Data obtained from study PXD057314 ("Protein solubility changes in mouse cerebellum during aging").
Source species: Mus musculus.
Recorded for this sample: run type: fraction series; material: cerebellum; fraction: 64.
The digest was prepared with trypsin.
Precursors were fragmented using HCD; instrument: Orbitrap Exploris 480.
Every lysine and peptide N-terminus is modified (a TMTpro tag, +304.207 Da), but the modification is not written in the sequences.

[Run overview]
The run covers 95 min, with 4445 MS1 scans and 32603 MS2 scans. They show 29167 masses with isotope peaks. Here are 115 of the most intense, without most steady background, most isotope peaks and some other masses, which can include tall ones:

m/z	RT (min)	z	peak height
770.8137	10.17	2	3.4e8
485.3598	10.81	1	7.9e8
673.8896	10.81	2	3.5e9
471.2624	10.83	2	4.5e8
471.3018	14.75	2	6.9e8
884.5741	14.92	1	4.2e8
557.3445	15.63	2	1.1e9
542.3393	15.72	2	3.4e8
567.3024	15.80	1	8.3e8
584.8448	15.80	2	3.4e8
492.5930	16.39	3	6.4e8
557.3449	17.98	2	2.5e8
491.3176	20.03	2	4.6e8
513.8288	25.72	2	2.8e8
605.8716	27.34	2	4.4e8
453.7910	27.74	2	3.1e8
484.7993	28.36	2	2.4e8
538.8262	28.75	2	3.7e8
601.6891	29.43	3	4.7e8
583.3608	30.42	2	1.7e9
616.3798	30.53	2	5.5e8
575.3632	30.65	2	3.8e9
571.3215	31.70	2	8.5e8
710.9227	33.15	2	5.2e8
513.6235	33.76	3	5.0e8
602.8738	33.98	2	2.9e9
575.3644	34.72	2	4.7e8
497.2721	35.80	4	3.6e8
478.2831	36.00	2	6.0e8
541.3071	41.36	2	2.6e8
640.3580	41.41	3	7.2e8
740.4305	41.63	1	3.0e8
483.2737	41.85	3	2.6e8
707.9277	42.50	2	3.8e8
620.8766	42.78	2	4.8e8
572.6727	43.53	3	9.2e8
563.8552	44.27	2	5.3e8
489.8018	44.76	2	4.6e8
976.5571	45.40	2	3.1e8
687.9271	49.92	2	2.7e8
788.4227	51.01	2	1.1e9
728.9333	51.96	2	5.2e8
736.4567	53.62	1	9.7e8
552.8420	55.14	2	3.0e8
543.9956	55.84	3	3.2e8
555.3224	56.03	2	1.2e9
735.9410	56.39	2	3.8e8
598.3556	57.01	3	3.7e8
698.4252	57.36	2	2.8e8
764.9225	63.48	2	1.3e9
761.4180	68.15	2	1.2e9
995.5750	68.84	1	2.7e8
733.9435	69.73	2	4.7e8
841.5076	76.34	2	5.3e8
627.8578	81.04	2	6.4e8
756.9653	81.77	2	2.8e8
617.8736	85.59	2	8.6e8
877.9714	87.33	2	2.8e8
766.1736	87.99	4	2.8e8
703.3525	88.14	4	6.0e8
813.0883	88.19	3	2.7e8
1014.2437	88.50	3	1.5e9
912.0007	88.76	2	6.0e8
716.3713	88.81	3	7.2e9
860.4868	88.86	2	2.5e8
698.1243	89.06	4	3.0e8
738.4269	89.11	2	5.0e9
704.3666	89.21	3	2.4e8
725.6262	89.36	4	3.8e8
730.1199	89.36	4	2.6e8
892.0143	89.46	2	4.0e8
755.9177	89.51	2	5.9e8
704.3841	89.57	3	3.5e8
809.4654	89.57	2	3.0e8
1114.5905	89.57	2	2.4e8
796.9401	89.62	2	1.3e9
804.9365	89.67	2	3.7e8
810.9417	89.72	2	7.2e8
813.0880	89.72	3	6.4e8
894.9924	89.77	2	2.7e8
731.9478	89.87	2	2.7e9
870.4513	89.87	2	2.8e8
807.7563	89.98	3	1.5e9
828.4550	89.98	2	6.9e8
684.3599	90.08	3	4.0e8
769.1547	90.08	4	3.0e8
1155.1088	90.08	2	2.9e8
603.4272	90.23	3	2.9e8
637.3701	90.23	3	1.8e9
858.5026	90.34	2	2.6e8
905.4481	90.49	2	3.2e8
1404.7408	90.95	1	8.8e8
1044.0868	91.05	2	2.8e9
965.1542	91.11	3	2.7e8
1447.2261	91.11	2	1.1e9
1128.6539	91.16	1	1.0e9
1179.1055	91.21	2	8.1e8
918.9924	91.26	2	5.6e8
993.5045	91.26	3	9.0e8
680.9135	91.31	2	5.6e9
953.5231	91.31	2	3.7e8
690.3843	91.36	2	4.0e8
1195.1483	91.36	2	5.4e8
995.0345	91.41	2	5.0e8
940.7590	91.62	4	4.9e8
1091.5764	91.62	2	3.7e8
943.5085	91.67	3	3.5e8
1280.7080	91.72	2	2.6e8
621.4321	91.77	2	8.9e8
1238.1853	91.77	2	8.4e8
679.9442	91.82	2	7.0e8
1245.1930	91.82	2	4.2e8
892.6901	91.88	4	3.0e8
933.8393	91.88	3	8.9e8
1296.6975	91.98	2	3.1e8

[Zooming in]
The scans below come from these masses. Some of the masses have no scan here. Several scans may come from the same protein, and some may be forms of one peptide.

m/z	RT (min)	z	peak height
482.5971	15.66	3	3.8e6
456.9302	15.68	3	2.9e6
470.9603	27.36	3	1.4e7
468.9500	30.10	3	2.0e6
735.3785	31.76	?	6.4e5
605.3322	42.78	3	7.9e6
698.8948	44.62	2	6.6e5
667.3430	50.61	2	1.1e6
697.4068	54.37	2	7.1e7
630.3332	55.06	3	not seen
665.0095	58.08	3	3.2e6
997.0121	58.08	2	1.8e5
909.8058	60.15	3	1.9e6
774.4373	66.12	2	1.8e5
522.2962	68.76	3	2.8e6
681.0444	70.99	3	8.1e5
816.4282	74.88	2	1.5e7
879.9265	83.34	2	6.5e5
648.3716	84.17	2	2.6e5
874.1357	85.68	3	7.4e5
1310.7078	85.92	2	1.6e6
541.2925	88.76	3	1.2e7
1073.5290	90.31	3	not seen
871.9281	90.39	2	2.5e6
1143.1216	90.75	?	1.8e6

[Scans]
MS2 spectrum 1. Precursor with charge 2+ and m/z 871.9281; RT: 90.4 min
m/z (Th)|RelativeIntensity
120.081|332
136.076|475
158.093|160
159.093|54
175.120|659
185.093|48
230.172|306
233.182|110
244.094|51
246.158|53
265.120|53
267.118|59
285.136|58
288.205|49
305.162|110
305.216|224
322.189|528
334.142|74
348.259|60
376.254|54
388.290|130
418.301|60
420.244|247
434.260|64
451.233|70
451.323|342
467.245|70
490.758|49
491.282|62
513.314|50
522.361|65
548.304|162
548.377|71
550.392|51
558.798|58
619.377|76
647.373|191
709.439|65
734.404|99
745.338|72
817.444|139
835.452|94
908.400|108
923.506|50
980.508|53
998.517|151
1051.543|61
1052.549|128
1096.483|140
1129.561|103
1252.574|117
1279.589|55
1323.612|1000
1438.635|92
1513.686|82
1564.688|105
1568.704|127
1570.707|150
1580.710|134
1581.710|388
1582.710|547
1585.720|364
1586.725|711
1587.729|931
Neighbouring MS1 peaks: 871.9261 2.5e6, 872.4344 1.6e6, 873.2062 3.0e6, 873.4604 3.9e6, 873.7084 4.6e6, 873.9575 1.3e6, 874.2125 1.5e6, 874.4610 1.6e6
Top hit: DAGVSTYMYEFR - 0.99
Fragment annotation: 120.081 [imm(F)] | 136.076 [imm(Y)] | 158.093 [y1-NH3] | 175.120 [y1] | 265.120 [internal TY] | 305.162 [y2-NH3] | 305.216 [cleaved tag] | 322.189 [y2] | 420.244 [b1] | 451.233 [y3] | 491.282 [b2] | 548.304 [b3] | 619.377 [a4] | 647.373 [b4] | 734.404 [b5] | 745.338 [y5] | 817.444 [b6-H2O] | 835.452 [b6] | 908.400 [y6] | 980.508 [b7-H2O] | 998.517 [b7] | 1096.483 [y8] | 1129.561 [b8] | 1252.574 [y10] | 1323.612 [y11]

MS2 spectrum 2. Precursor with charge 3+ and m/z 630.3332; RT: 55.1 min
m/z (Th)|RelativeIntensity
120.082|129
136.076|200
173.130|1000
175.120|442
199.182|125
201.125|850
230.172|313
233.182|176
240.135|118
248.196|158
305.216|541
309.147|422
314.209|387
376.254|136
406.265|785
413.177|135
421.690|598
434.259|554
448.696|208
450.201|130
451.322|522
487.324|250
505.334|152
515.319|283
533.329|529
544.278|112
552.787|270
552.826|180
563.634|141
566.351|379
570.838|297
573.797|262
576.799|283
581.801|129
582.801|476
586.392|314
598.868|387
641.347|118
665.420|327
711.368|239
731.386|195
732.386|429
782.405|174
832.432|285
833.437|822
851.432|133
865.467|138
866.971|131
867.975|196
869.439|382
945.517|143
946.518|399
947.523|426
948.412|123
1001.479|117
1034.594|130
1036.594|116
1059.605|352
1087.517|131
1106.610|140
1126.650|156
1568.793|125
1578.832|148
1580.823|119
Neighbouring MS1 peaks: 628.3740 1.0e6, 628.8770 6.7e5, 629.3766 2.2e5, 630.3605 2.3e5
Top hit: NYEASMSHVDK - 0.90
Fragment annotation: 136.076 [imm(Y)] | 305.216 [cleaved tag] | 451.322 [y1] | 566.351 [y2] | 665.420 [y3] | 711.368 [b3] | 782.405 [b4] | 851.432 [b5-H2O] | 869.439 [b5] | 1087.517 [b7]

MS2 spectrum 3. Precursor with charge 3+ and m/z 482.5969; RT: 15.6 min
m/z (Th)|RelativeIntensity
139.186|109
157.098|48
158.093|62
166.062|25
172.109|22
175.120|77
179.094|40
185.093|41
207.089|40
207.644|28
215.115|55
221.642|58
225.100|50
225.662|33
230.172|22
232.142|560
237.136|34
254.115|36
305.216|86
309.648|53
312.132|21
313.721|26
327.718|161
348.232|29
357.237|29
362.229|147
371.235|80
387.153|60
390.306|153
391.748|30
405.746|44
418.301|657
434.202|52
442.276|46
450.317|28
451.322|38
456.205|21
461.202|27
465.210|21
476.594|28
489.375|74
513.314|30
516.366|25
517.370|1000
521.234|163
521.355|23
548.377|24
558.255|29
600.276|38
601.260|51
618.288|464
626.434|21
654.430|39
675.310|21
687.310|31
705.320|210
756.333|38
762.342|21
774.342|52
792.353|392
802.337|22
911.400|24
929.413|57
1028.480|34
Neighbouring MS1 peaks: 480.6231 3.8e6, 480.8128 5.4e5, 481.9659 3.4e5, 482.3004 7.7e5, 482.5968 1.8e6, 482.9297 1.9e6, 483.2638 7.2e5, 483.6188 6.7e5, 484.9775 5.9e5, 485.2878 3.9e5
Top hit: IVHSSPSSDGR - 0.99
Fragment annotation: 157.098 [internal SP-CO] | 158.093 [y1-NH3] | 175.120 [y1] | 185.093 [internal SP] | 207.089 [internal HS-H2O] | 215.115 [y2-NH3] | 225.100 [internal HS] | 232.142 [y2] | 237.136 [internal VH] | 305.216 [cleaved tag] | 309.648 [y6++] | 312.132 [internal HSS] | 327.718 [b3++] | 362.229 [b4-H2O++] | 371.235 [b4++] | 387.153 [internal PSSD] | 390.306 [a1] | 405.746 [b5-H2O++] | 418.301 [b1] | 434.202 [y4] | 456.205 [y9-H2O++] | 465.210 [y9++] | 476.594 [precursor-H2O+++] | 489.375 [a2] | 517.370 [b2] | 521.234 [y5] | 600.276 [y6-H2O] | 601.260 [y6-NH3] | 618.288 [y6] | 626.434 [a3] | 654.430 [b3] | 687.310 [y7-H2O] | 705.320 [y7] | 774.342 [y8-H2O] | 792.353 [y8] | 911.400 [y9-H2O] | 929.413 [y9] | 1028.480 [y10]

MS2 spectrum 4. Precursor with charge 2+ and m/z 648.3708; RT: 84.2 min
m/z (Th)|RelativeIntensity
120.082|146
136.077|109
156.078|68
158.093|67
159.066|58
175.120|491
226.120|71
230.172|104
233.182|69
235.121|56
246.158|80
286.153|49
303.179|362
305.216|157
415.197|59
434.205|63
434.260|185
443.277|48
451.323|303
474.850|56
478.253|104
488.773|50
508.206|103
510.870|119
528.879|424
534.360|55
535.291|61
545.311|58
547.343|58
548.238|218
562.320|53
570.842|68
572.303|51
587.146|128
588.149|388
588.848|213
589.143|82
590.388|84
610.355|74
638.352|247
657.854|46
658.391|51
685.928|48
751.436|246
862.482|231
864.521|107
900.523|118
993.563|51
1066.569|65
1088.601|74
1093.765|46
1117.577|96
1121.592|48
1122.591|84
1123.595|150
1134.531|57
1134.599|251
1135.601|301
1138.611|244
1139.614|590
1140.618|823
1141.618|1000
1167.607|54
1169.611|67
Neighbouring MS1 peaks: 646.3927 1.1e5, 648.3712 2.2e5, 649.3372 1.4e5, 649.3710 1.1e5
Top hit: EGFILEGAR - 0.99
Fragment annotation: 120.082 [imm(F)] | 158.093 [y1-NH3] | 175.120 [y1] | 246.158 [y2] | 286.153 [y3-NH3] | 303.179 [y3] | 305.216 [cleaved tag] | 415.197 [y4-NH3] | 434.260 [b1] | 545.311 [y5] | 610.355 [a3] | 638.352 [b3] | 658.391 [y6] | 751.436 [b4] | 862.482 [y8] | 864.521 [b5] | 993.563 [b6]

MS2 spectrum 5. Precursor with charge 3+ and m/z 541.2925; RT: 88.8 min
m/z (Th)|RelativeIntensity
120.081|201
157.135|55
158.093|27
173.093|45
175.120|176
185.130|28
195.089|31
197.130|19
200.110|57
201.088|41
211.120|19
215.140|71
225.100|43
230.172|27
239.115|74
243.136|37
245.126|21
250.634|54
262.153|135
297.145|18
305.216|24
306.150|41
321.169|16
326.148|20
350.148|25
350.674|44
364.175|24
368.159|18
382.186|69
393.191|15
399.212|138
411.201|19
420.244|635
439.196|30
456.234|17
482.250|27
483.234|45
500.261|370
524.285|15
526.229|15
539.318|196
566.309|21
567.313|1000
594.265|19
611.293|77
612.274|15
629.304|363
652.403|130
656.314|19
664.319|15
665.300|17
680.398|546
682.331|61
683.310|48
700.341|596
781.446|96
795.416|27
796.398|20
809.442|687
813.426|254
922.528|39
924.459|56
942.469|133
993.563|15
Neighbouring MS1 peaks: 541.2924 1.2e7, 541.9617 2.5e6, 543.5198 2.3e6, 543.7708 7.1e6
Top hit: DFLELAETHSR - 0.99
Fragment annotation: 120.081 [imm(F)] | 157.135 [internal LA-CO] | 158.093 [y1-NH3] | 173.093 [internal AE-CO] | 175.120 [y1] | 185.130 [internal LA] | 200.110 [y3++] | 201.088 [internal AE] | 211.120 [internal TH-CO] | 215.140 [internal LE-CO] | 225.100 [internal HS] | 239.115 [internal TH] | 243.136 [internal LE] | 245.126 [y2-NH3] | 250.634 [y4++] | 262.153 [y2] | 305.216 [cleaved tag] | 306.150 [y5-H2O++] | 326.148 [internal THS] | 350.148 [internal ETH-H2O] | 350.674 [y6++] | 368.159 [internal ETH] | 382.186 [y3-NH3] | 399.212 [y3] | 420.244 [b1] | 439.196 [internal AETH] | 482.250 [y4-H2O] | 483.234 [y4-NH3] | 500.261 [y4] | 539.318 [a2] | 567.313 [b2] | 611.293 [y5-H2O] | 612.274 [y5-NH3] | 629.304 [y5] | 652.403 [a3] | 680.398 [b3] | 682.331 [y6-H2O] | 683.310 [y6-NH3] | 700.341 [y6] | 781.446 [a4] | 795.416 [y7-H2O] | 796.398 [y7-NH3] | 809.442 [b4] | 813.426 [y7] | 922.528 [b5] | 924.459 [y8-H2O] | 942.469 [y8] | 993.563 [b6]

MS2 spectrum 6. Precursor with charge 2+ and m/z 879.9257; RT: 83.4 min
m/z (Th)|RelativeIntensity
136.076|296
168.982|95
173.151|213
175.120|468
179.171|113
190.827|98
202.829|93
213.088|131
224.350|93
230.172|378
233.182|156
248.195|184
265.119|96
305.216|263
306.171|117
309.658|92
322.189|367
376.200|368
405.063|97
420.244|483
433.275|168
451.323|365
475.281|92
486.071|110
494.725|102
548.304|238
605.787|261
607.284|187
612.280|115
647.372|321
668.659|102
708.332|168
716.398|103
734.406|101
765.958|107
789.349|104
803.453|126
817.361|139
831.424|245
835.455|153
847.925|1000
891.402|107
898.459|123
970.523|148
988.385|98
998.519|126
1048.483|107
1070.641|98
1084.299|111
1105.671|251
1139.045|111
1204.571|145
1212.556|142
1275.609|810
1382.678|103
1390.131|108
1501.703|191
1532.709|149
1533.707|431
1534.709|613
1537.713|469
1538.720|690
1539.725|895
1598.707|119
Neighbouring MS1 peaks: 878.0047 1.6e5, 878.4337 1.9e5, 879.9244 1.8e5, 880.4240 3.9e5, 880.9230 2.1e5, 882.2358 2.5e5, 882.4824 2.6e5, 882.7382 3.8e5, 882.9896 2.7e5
Compared with scan 1, this peptide measures about 16.00 Da heavier. Recurring here: that scan's b1, b3, b4, b5, b6, b7, y1 and y2.
Top hit: DAGVSTYM(ox)YEFR - 0.99
Fragment annotation: 136.076 [imm(Y)] | 175.120 [y1] | 305.216 [cleaved tag] | 322.189 [y2] | 420.244 [b1] | 548.304 [b3] | 647.372 [b4] | 716.398 [b5-H2O] | 734.406 [b5] | 835.455 [b6] | 847.925 [precursor-CH4SO++] | 970.523 [a7] | 998.519 [b7] | 1048.483 [y8-CH4SO] | 1204.571 [y10-CH4SO] | 1275.609 [y11-CH4SO]

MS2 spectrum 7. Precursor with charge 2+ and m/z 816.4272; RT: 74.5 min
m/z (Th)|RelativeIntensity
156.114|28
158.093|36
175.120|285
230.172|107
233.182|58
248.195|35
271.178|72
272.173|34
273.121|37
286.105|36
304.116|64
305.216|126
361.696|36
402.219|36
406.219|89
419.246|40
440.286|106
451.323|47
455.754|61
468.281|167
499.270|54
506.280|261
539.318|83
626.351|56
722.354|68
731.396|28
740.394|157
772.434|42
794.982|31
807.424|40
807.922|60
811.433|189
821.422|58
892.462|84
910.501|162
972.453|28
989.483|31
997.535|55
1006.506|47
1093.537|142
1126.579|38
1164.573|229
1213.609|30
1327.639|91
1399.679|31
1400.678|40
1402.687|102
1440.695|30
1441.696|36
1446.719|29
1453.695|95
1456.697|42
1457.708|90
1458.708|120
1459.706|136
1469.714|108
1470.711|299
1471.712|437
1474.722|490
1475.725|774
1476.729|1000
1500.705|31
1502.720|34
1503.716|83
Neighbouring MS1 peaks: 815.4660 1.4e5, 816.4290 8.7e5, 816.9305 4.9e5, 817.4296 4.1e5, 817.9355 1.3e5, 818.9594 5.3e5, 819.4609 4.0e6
Top hit: YASNAVSESMIR - 0.99
Fragment annotation: 158.093 [y1-NH3] | 175.120 [y1] | 271.178 [y2-NH3] | 273.121 [internal ASN] | 286.105 [internal SES-H2O] | 304.116 [internal SES] | 305.216 [cleaved tag] | 402.219 [y3-NH3] | 419.246 [y3] | 440.286 [a1] | 468.281 [b1] | 506.280 [y4] | 539.318 [b2] | 626.351 [b3] | 722.354 [y6] | 740.394 [b4] | 807.424 [precursor-H2O++] | 807.922 [precursor-NH3++] | 811.433 [b5] | 821.422 [y7] | 892.462 [y8] | 910.501 [b6] | 989.483 [y9-NH3] | 997.535 [b7] | 1006.506 [y9] | 1093.537 [y10] | 1126.579 [b8] | 1164.573 [y11] | 1213.609 [b9]

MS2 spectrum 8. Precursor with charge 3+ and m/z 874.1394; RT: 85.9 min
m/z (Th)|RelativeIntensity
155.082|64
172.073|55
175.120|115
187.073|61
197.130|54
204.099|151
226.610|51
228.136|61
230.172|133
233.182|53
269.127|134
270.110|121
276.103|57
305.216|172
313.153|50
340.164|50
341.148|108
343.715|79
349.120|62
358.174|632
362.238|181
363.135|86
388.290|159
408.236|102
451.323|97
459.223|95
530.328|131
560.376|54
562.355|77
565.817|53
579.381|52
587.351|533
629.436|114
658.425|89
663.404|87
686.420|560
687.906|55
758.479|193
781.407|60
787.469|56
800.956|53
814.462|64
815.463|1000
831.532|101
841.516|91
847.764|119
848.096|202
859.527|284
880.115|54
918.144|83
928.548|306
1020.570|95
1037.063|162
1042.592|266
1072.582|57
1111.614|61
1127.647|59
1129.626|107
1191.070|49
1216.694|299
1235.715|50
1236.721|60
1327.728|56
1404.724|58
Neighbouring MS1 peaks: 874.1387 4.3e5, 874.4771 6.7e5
Top hit: GPAGVELNSM(ox)QPVKETPGNA - 0.99
Fragment annotation: 155.082 [internal PG] | 172.073 [internal GN] | 187.073 [y2-NH3] | 197.130 [internal PV] | 204.099 [y2] | 228.136 [internal LN] | 269.127 [internal PGN] | 276.103 [internal M(ox)Q] | 305.216 [cleaved tag] | 340.164 [y4-H2O] | 341.148 [y4-NH3] | 349.120 [internal NSM(ox)] | 358.174 [y4] | 362.238 [b1] | 363.135 [internal SM(ox)Q] | 459.223 [y5] | 530.328 [b3] | 562.355 [internal KE] | 587.351 [b4] | 629.436 [internal PVK] | 658.425 [a5] | 663.404 [internal KET] | 686.420 [b5] | 758.479 [internal PVKE] | 781.407 [y12-NH3++] | 787.469 [a6] | 815.463 [b6] | 859.527 [internal PVKET] | 928.548 [b7] | 1020.570 [y7] | 1042.592 [b8] | 1111.614 [b9-H2O] | 1129.626 [b9] | 1216.694 [y9] | 1327.728 [y10-NH3] | 1404.724 [b11]

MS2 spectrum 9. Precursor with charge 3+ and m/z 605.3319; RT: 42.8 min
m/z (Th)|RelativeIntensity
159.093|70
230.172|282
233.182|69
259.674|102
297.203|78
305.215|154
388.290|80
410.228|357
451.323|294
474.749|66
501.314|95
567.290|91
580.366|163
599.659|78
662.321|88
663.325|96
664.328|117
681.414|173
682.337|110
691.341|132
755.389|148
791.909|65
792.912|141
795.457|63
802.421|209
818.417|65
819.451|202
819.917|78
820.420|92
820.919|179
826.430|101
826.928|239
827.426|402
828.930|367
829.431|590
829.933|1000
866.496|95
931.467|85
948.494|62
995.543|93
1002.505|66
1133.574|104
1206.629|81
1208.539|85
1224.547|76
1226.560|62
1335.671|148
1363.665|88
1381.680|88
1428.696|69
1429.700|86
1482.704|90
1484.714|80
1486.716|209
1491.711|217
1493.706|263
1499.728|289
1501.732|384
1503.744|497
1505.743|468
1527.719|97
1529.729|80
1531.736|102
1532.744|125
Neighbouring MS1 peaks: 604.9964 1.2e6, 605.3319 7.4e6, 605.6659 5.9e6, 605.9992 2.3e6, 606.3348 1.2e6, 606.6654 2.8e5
Top hit: GRWDEANTEK - 0.99
Fragment annotation: 159.093 [imm(W)] | 259.674 [b2++] | 305.215 [cleaved tag] | 410.228 [b4++] | 451.323 [y1] | 474.749 [b5++] | 501.314 [b2-NH3] | 567.290 [b7++] | 580.366 [y2] | 599.659 [precursor-NH3+++] | 681.414 [y3] | 682.337 [b9++] | 795.457 [y4] | 802.421 [b4-NH3] | 819.451 [b4] | 866.496 [y5] | 931.467 [b5-NH3] | 948.494 [b5] | 995.543 [y6] | 1002.505 [b6-NH3] | 1133.574 [b7] | 1335.671 [a9] | 1363.665 [b9]

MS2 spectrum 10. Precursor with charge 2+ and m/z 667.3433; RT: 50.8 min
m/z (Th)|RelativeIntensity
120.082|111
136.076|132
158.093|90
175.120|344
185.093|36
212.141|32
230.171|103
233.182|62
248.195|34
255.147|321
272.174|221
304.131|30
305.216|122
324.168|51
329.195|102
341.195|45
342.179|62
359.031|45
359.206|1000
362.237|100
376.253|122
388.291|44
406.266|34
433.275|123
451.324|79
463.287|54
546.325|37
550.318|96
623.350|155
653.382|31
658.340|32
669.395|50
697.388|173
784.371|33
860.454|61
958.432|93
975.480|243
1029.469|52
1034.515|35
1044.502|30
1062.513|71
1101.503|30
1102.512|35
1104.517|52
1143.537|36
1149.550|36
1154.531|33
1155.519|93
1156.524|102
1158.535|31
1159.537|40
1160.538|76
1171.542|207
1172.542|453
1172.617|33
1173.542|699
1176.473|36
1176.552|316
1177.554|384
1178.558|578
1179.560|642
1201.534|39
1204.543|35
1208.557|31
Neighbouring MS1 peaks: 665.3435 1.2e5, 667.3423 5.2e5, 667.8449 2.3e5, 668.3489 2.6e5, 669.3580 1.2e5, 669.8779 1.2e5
Top hit: ASSFYDSPR - 0.99
Fragment annotation: 120.082 [imm(F)] | 136.076 [imm(Y)] | 158.093 [y1-NH3] | 175.120 [y1] | 255.147 [y2-NH3] | 272.174 [y2] | 305.216 [cleaved tag] | 341.195 [y3-H2O] | 342.179 [y3-NH3] | 359.206 [y3] | 376.253 [b1] | 463.287 [b2] | 550.318 [b3] | 658.340 [precursor-H2O++] | 669.395 [a4] | 697.388 [b4] | 784.371 [y6] | 860.454 [b5] | 958.432 [y8] | 975.480 [b6] | 1034.515 [a7] | 1044.502 [b7-H2O] | 1062.513 [b7]

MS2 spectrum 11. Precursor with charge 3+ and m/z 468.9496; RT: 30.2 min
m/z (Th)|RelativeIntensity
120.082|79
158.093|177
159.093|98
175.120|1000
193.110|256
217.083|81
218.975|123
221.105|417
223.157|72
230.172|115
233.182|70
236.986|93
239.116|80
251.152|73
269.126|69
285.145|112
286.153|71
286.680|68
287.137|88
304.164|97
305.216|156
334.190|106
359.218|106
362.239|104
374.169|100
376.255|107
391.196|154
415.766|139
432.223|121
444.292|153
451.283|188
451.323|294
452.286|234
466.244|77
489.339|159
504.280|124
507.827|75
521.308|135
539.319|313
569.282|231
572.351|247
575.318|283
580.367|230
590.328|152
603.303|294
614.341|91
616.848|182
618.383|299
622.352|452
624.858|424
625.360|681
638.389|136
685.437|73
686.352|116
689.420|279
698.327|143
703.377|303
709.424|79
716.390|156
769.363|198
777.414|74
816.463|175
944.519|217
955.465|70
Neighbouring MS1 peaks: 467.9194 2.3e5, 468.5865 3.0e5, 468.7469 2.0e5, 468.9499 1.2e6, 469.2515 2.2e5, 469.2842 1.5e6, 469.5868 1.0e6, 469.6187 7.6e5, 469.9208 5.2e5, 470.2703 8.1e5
Top hit: RQLQAISER - 0.99
Fragment annotation: 158.093 [y1-NH3] | 175.120 [y1] | 286.153 [y2-H2O] | 286.680 [b2-NH3++] | 287.137 [y2-NH3] | 304.164 [y2] | 305.216 [cleaved tag] | 374.169 [y3-NH3] | 391.196 [y3] | 415.766 [b4++] | 451.283 [b5++] | 504.280 [y4] | 507.827 [b6++] | 572.351 [b2-NH3] | 575.318 [y5] | 685.437 [b3-NH3] | 686.352 [y6-NH3] | 703.377 [y6] | 816.463 [y7] | 944.519 [y8]
Looks chimeric with: FSVAEHQER (3+), giving 432.223 [y3] | 539.319 [b2] | 569.282 [y4] | 638.389 [b3] | 698.327 [y5] | 709.424 [b4] | 769.363 [y6] | 955.465 [y8]

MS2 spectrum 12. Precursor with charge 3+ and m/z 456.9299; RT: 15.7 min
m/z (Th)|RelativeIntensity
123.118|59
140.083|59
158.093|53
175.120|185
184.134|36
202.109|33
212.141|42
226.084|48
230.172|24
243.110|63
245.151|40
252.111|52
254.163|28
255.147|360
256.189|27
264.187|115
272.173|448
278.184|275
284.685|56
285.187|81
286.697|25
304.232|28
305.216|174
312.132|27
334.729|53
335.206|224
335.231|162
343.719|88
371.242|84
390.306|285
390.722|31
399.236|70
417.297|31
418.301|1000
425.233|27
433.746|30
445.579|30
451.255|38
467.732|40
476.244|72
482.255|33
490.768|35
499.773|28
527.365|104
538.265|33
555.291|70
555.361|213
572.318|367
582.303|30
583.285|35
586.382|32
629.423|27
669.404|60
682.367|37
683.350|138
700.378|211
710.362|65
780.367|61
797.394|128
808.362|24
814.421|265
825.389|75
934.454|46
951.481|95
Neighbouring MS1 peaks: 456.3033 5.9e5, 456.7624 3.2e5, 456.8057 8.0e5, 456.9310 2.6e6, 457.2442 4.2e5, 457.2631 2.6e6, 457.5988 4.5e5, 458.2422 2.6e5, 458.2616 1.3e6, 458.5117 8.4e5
Top hit: LHNQNSVPR - 0.99
Fragment annotation: 158.093 [y1-NH3] | 175.120 [y1] | 243.110 [internal NQ] | 252.111 [internal HN] | 254.163 [y2-H2O] | 255.147 [y2-NH3] | 272.173 [y2] | 278.184 [b2++] | 305.216 [cleaved tag] | 335.206 [b3++] | 371.242 [y3] | 390.306 [a1] | 390.722 [b4-NH3++] | 399.236 [b4++] | 418.301 [b1] | 451.255 [precursor-NH3+++] | 467.732 [y8-NH3++] | 476.244 [y8++] | 490.768 [b6-H2O++] | 499.773 [b6++] | 527.365 [a2] | 555.291 [y5-NH3] | 555.361 [b2] | 572.318 [y5] | 669.404 [b3] | 682.367 [y6-H2O] | 683.350 [y6-NH3] | 700.378 [y6] | 797.394 [y7-NH3] | 814.421 [y7] | 934.454 [y8-NH3] | 951.481 [y8]

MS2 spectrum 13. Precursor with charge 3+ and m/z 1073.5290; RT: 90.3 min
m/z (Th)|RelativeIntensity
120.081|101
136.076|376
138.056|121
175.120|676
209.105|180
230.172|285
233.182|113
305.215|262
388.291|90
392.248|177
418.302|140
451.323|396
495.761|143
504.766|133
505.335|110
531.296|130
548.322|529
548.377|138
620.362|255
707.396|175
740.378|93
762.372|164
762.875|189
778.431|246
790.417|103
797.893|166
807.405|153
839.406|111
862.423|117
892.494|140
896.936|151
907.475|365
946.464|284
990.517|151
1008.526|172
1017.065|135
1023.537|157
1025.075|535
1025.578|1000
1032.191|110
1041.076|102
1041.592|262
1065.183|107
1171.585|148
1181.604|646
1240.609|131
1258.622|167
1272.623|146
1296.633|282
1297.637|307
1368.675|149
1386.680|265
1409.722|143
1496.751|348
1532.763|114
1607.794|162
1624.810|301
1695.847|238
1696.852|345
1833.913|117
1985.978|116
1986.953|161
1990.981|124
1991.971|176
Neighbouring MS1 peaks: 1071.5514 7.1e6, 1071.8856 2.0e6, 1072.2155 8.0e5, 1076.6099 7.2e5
Top hit: SLDSAETYSQHAQSLDGTMGSSIPLYR - 0.99
Fragment annotation: 136.076 [imm(Y)] | 175.120 [y1] | 209.105 [internal HA] | 305.215 [cleaved tag] | 392.248 [b1] | 505.335 [b2] | 531.296 [y4-NH3] | 548.322 [y4] | 620.362 [b3] | 707.396 [b4] | 762.372 [b11++] | 762.875 [b11++ isotope] | 778.431 [b5] | 797.893 [b12++] | 892.494 [y8] | 907.475 [b6] | 990.517 [b7-H2O] | 1008.526 [b7] | 1023.537 [y9] | 1171.585 [b8] | 1181.604 [y11] | 1240.609 [b9-H2O] | 1258.622 [b9] | 1296.633 [y12] | 1297.637 [y12 isotope] | 1368.675 [b10-H2O] | 1386.680 [b10] | 1409.722 [y13] | 1496.751 [y14] | 1607.794 [y15-NH3] | 1624.810 [y15] | 1695.847 [y16] | 1696.852 [y16 isotope]

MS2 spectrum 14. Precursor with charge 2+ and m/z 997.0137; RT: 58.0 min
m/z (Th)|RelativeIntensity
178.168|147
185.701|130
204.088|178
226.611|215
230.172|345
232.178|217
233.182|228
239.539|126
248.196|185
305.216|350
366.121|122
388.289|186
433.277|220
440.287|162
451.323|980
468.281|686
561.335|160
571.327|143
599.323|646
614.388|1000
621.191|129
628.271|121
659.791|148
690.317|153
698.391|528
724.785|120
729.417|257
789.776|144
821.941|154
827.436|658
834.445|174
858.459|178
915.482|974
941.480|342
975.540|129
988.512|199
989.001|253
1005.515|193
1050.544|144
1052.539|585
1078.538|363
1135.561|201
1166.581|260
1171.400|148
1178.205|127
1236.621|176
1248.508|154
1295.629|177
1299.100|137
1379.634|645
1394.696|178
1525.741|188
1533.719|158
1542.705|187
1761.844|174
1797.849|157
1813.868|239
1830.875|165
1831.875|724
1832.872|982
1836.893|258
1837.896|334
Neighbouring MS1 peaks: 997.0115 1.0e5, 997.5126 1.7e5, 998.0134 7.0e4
Top hit: YMVENHGEDYK - 0.99
Fragment annotation: 305.216 [cleaved tag] | 440.287 [a1] | 451.323 [y1] | 468.281 [b1] | 571.327 [a2] | 599.323 [b2] | 614.388 [y2] | 690.317 [b9++] | 698.391 [b3] | 729.417 [y3] | 827.436 [b4] | 858.459 [y4] | 915.482 [y5] | 941.480 [b5] | 1050.544 [a6] | 1052.539 [y6] | 1078.538 [b6] | 1135.561 [b7] | 1166.581 [y7] | 1295.629 [y8] | 1379.634 [b9] | 1394.696 [y9] | 1525.741 [y10] | 1542.705 [b10]

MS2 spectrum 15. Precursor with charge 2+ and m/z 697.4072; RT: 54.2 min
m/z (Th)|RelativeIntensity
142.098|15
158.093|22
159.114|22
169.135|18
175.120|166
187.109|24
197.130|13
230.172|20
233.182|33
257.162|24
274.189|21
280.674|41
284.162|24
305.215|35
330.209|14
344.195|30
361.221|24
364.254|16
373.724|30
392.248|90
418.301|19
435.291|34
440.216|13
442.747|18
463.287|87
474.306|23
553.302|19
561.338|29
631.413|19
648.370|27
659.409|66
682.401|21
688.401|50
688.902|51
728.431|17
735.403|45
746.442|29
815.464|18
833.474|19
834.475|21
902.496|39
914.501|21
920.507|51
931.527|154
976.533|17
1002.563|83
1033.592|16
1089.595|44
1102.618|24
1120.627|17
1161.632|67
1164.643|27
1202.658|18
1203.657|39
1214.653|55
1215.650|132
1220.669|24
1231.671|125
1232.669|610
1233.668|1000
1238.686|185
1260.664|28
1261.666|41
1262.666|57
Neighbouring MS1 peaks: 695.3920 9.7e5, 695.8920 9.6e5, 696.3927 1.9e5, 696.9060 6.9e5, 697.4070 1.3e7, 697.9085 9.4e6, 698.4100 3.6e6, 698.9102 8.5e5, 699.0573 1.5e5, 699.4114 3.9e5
Top hit: TLQGSELSVR - 0.65; TLQGESLSVR - 0.10
These differ by one swap of neighbours.
Fragment annotation (top candidate): 158.093 [y1-NH3] | 175.120 [y1] | 257.162 [y2-NH3] | 274.189 [y2] | 305.215 [cleaved tag] | 344.195 [y3-NH3] | 361.221 [y3] | 474.306 [y4] | 688.401 [precursor-H2O++] | 688.902 [precursor-H2O++ isotope] | 902.496 [b6-H2O] | 920.507 [b6] | 1033.592 [b7] | 1102.618 [b8-H2O] | 1120.627 [b8] | 1202.658 [b9-NH3]

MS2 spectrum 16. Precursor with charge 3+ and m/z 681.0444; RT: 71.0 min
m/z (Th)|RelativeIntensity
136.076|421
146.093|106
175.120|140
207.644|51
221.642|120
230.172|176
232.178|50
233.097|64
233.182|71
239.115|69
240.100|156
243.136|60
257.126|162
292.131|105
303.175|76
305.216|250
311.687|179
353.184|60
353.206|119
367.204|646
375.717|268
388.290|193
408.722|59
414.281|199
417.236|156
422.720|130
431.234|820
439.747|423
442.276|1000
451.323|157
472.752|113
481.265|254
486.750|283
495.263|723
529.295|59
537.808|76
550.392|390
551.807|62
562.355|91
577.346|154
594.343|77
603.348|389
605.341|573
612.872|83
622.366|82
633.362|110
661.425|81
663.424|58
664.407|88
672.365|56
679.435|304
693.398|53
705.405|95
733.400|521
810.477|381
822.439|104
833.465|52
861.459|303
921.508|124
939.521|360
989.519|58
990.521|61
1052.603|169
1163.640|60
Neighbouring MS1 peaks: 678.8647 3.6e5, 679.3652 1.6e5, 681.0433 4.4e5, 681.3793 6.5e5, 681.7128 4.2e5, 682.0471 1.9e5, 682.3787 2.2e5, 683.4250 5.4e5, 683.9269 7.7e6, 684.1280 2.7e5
Top hit: HYQQQIEMEKV - 0.99
Fragment annotation: 136.076 [imm(Y)] | 221.642 [b1++] | 243.136 [internal IE] | 257.126 [internal QQ] | 292.131 [internal YQ] | 303.175 [b2++] | 305.216 [cleaved tag] | 367.204 [b3++] | 414.281 [a1] | 422.720 [b4-NH3++] | 431.234 [b4++] | 442.276 [b1] | 486.750 [b5-NH3++] | 495.263 [b5++] | 550.392 [y2] | 551.807 [b6++] | 562.355 [internal EK] | 577.346 [a2] | 605.341 [b2] | 661.425 [y3-H2O] | 679.435 [y3] | 693.398 [internal MEK] | 705.405 [a3] | 733.400 [b3] | 810.477 [y4] | 822.439 [internal EMEK] | 833.465 [a4] | 861.459 [b4] | 921.508 [y5-H2O] | 939.521 [y5] | 989.519 [b5] | 990.521 [b5 isotope] | 1052.603 [y6] | 1163.640 [y7-NH3]

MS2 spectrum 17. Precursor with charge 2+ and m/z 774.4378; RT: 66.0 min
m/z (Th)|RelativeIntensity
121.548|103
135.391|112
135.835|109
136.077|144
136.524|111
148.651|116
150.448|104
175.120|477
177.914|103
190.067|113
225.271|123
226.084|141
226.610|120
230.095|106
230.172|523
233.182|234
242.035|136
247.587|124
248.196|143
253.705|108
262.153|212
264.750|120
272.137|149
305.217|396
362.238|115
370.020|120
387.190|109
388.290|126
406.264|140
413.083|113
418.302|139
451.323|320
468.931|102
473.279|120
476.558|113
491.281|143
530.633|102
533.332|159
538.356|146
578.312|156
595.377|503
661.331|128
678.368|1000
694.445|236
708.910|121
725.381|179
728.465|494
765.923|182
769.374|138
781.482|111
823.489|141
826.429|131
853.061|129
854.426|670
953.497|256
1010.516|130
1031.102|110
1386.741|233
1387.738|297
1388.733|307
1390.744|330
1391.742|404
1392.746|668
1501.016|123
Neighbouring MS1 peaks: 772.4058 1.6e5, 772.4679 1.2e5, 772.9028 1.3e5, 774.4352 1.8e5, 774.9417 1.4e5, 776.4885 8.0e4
Top hit: GESFEVGSK - 0.99
Fragment annotation: 305.217 [cleaved tag] | 362.238 [b1] | 451.323 [y1] | 491.281 [b2] | 538.356 [y2] | 578.312 [b3] | 595.377 [y3] | 694.445 [y4] | 725.381 [b4] | 765.923 [precursor-NH3++] | 823.489 [y5] | 826.429 [a5] | 854.426 [b5] | 953.497 [b6] | 1010.516 [b7]

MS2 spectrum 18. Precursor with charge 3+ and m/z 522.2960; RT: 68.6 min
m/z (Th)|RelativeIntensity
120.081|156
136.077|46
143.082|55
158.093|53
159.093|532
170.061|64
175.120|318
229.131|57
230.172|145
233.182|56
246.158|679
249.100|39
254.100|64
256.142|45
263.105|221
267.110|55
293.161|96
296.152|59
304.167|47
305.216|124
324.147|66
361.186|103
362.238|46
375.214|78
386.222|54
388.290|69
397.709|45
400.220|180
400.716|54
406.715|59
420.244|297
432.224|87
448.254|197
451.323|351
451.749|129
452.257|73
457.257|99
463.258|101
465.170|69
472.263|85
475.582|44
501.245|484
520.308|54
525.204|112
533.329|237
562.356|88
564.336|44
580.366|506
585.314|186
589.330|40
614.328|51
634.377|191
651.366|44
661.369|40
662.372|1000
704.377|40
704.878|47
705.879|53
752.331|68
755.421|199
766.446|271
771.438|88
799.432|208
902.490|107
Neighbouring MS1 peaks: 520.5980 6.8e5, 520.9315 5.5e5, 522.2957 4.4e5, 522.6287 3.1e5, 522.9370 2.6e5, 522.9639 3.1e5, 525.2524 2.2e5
Top hit: DLEHWEK - 0.99
Fragment annotation: 159.093 [imm(W)] | 249.100 [internal EH-H2O] | 267.110 [internal EH] | 296.152 [internal HW-CO] | 305.216 [cleaved tag] | 324.147 [internal HW] | 375.214 [y3-NH3++] | 400.220 [b4++] | 420.244 [b1] | 451.323 [y1] | 452.257 [y4++] | 533.329 [b2] | 562.356 [y2-H2O] | 580.366 [y2] | 634.377 [a3] | 662.372 [b3] | 766.446 [y3] | 771.438 [a4] | 799.432 [b4]

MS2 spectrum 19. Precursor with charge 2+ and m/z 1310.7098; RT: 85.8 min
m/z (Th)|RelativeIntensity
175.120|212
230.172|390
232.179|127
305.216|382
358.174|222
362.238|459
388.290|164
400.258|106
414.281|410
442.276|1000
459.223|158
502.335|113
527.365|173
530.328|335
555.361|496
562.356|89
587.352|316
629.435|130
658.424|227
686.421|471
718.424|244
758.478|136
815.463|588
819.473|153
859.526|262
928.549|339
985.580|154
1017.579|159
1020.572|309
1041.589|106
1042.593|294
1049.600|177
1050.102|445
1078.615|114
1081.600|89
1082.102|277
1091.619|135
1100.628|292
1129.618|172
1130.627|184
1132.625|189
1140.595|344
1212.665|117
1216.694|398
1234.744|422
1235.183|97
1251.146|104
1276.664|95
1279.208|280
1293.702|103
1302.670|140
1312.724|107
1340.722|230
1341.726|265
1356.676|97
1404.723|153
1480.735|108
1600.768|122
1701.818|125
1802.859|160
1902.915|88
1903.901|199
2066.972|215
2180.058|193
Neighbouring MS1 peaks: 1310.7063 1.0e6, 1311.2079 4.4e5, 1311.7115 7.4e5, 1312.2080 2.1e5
The same neutral mass as scan 8, at another charge and at about the same time. Recurring here: scan 8's b7, b8, b9, b11, y4, y5, y7 and y9.
Top hit: GPAGVELNSM(ox)QPVKETPGNA - 0.99
Fragment annotation: 305.216 [cleaved tag] | 358.174 [y4] | 362.238 [b1] | 459.223 [y5] | 502.335 [a3] | 530.328 [b3] | 587.352 [b4] | 629.435 [internal PVK] | 658.424 [a5] | 686.421 [b5] | 758.478 [internal PVKE] | 815.463 [b6] | 859.526 [internal PVKET] | 928.549 [b7] | 1020.572 [y7] | 1042.593 [b8] | 1081.600 [b15++] | 1129.618 [b9] | 1130.627 [b9 isotope] | 1212.665 [b10-CH4SO] | 1216.694 [y9] | 1276.664 [b10] | 1340.722 [b11-CH4SO] | 1341.726 [b11-CH4SO isotope] | 1404.723 [b11]

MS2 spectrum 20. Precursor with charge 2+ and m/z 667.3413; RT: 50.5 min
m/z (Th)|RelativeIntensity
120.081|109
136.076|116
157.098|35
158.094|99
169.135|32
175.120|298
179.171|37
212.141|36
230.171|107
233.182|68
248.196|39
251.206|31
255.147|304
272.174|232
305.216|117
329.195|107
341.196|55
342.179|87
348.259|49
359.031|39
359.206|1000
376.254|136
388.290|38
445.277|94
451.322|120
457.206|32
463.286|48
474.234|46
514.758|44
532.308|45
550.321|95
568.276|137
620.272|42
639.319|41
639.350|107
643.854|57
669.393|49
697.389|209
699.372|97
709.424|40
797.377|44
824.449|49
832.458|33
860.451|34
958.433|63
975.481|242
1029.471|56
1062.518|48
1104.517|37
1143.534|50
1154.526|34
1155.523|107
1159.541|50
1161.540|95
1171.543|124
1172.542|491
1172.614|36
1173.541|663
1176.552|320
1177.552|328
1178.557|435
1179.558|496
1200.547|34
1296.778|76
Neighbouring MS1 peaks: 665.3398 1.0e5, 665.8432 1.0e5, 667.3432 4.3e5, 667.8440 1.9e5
The same precursor as scan 10 and at about the same time. Recurring here: scan 10's b4, b5, b6, b7, y1, y2, y3 and y8.
Top hit: ASSFYDSPR - 0.99
Fragment annotation: 120.081 [imm(F)] | 136.076 [imm(Y)] | 158.094 [y1-NH3] | 175.120 [y1] | 255.147 [y2-NH3] | 272.174 [y2] | 305.216 [cleaved tag] | 341.196 [y3-H2O] | 342.179 [y3-NH3] | 348.259 [a1] | 359.206 [y3] | 376.254 [b1] | 445.277 [b2-H2O] | 457.206 [y4-NH3] | 463.286 [b2] | 474.234 [y4] | 532.308 [b3-H2O] | 550.321 [b3] | 620.272 [y5-NH3] | 669.393 [a4] | 697.389 [b4] | 832.458 [a5] | 860.451 [b5] | 958.433 [y8] | 975.481 [b6] | 1062.518 [b7]

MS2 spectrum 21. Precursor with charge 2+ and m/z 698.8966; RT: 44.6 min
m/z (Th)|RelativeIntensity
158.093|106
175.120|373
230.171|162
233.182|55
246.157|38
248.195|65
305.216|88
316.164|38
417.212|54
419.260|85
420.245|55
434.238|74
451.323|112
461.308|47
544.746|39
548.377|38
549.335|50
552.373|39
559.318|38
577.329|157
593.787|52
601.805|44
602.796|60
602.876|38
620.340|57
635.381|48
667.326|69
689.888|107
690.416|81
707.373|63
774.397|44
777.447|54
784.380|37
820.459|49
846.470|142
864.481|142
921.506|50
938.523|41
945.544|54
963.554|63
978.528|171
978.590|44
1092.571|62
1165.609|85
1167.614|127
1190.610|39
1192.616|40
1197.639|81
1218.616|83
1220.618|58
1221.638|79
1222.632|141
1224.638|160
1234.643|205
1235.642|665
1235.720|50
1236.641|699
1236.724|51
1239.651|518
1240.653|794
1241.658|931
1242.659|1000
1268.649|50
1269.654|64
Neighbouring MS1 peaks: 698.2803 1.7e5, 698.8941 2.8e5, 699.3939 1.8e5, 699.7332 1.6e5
Top hit: NGTLSSVTSAR - 0.99
Fragment annotation: 158.093 [y1-NH3] | 175.120 [y1] | 246.157 [y2] | 305.216 [cleaved tag] | 316.164 [y3-NH3] | 417.212 [y4-NH3] | 419.260 [b1] | 434.238 [y4] | 549.335 [a3] | 559.318 [b3-H2O] | 577.329 [b3] | 620.340 [y6] | 689.888 [precursor-H2O++] | 690.416 [b4] | 707.373 [y7] | 777.447 [b5] | 820.459 [y8] | 846.470 [b6-H2O] | 864.481 [b6] | 921.506 [y9] | 945.544 [b7-H2O] | 963.554 [b7] | 978.528 [y10]

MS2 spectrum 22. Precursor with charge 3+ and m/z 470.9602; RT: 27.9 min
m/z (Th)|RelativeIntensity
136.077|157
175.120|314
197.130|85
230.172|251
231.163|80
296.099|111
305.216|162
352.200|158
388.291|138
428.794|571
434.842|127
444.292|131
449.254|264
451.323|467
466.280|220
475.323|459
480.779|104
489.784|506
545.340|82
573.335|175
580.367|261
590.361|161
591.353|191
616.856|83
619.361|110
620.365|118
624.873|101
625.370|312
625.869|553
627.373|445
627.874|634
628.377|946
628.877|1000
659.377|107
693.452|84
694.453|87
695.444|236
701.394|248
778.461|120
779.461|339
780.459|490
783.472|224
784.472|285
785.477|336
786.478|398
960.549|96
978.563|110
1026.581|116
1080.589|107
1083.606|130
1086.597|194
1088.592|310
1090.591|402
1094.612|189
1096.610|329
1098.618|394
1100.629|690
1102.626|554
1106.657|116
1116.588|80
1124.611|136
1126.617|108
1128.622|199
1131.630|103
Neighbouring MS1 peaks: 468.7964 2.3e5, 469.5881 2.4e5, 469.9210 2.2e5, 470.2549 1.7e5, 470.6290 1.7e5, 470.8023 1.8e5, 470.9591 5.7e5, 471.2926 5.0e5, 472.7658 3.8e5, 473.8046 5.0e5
Top hit: REAGEIK - 0.80
Fragment annotation: 231.163 [b1++] | 305.216 [cleaved tag] | 451.323 [y1] | 480.779 [b6++] | 573.335 [b2-NH3] | 590.361 [b2] | 693.452 [y3] | 701.394 [b4-NH3] | 960.549 [b6]

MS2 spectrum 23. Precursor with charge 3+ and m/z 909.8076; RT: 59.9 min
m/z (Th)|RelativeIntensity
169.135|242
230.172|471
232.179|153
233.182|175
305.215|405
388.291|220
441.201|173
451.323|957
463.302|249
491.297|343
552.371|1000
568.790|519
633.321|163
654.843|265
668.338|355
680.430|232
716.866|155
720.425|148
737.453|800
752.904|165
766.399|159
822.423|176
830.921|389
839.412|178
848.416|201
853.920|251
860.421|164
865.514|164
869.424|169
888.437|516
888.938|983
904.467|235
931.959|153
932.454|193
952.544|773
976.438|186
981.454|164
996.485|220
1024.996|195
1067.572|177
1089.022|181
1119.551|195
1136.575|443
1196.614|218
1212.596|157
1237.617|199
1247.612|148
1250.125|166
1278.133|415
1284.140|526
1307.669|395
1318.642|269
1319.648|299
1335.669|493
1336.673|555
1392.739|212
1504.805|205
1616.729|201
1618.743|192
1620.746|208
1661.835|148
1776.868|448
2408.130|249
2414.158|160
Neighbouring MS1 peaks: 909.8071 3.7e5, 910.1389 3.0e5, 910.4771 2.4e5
Top hit: WASSREDAGAPVEDSQGQTK - 0.99
Fragment annotation: 305.215 [cleaved tag] | 441.201 [internal PVED] | 451.323 [y1] | 463.302 [a1] | 491.297 [b1] | 552.371 [y2] | 568.790 [b7++] | 668.338 [b10++] | 680.430 [y3] | 716.866 [b11++] | 720.425 [y4-NH3] | 737.453 [y4] | 766.399 [b12++] | 830.921 [b13++] | 865.514 [y5] | 888.437 [b14++] | 888.938 [b14++ isotope] | 931.959 [b15++] | 932.454 [b15++ isotope] | 952.544 [y6] | 1067.572 [y7] | 1119.551 [b7-NH3] | 1136.575 [b7] | 1196.614 [y8] | 1247.612 [b9-NH3] | 1307.669 [a10] | 1318.642 [b10-NH3] | 1319.648 [b10-NH3 isotope] | 1335.669 [b10] | 1336.673 [b10 isotope] | 1392.739 [y10]

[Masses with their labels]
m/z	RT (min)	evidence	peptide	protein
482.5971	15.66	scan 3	IVHSSPSSDGR	Osbp2
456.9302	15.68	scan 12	LHNQNSVPR	Golga3
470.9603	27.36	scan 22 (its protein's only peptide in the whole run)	REAGEIK (uncertain)	Usp45, if the peptide is right (rests on one peptide)
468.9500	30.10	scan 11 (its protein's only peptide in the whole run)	RQLQAISER	Washc1 (rests on one peptide)
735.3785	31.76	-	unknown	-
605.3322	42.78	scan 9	GRWDEANTEK	Osbp2
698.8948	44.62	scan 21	NGTLSSVTSAR	Esam
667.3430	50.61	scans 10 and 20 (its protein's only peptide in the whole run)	ASSFYDSPR	Spen (rests on one peptide)
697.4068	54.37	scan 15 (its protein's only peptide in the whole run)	TLQGSELSVR (uncertain)	Stab2, if the peptide is right (rests on one peptide)
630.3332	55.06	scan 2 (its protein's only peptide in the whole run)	NYEASMSHVDK	Inpp5a (rests on one peptide)
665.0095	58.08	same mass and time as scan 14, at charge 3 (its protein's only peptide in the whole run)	YMVENHGEDYK	Nop16 (rests on one peptide)
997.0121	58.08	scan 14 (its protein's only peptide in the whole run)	YMVENHGEDYK	Nop16 (rests on one peptide)
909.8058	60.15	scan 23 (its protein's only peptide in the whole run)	WASSREDAGAPVEDSQGQTK	Chgb (rests on one peptide)
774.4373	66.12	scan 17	GESFEVGSK	Svep1
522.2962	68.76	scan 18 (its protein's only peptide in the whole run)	DLEHWEK	Rpap3 (rests on one peptide)
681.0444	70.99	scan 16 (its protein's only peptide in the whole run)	HYQQQIEMEKV	Susd5 (rests on one peptide)
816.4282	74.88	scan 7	YASNAVSESMIR	Dnpep
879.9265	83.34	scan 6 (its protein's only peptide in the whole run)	DAGVSTYM(ox)YEFR	Ces1c (rests on one peptide)
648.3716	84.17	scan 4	EGFILEGAR	Svep1
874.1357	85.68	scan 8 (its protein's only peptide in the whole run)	GPAGVELNSM(ox)QPVKETPGNA	Slc2a3 (rests on one peptide)
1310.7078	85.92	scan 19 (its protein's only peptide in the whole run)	GPAGVELNSM(ox)QPVKETPGNA	Slc2a3 (rests on one peptide)
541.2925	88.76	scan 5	DFLELAETHSR	Osbp2
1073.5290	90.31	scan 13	SLDSAETYSQHAQSLDGTMGSSIPLYR	Sorbs2
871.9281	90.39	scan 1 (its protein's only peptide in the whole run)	DAGVSTYMYEFR	Ces1c (rests on one peptide)
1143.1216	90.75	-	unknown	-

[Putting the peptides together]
- Scans 3, 5 and 9: 3 peptides of Oxysterol-binding protein 2 (Osbp2, Q5QNQ6). These scans cover residues 371-381, 756-766 and 826-835 of its 908 residues.
- Scans 4 and 17: 2 peptides of Sushi, von Willebrand factor type A, EGF and pentraxin domain-containing protein 1 (Svep1, A2AVA0). These scans cover residues 2276-2284 and 2858-2866 of its 3567 residues.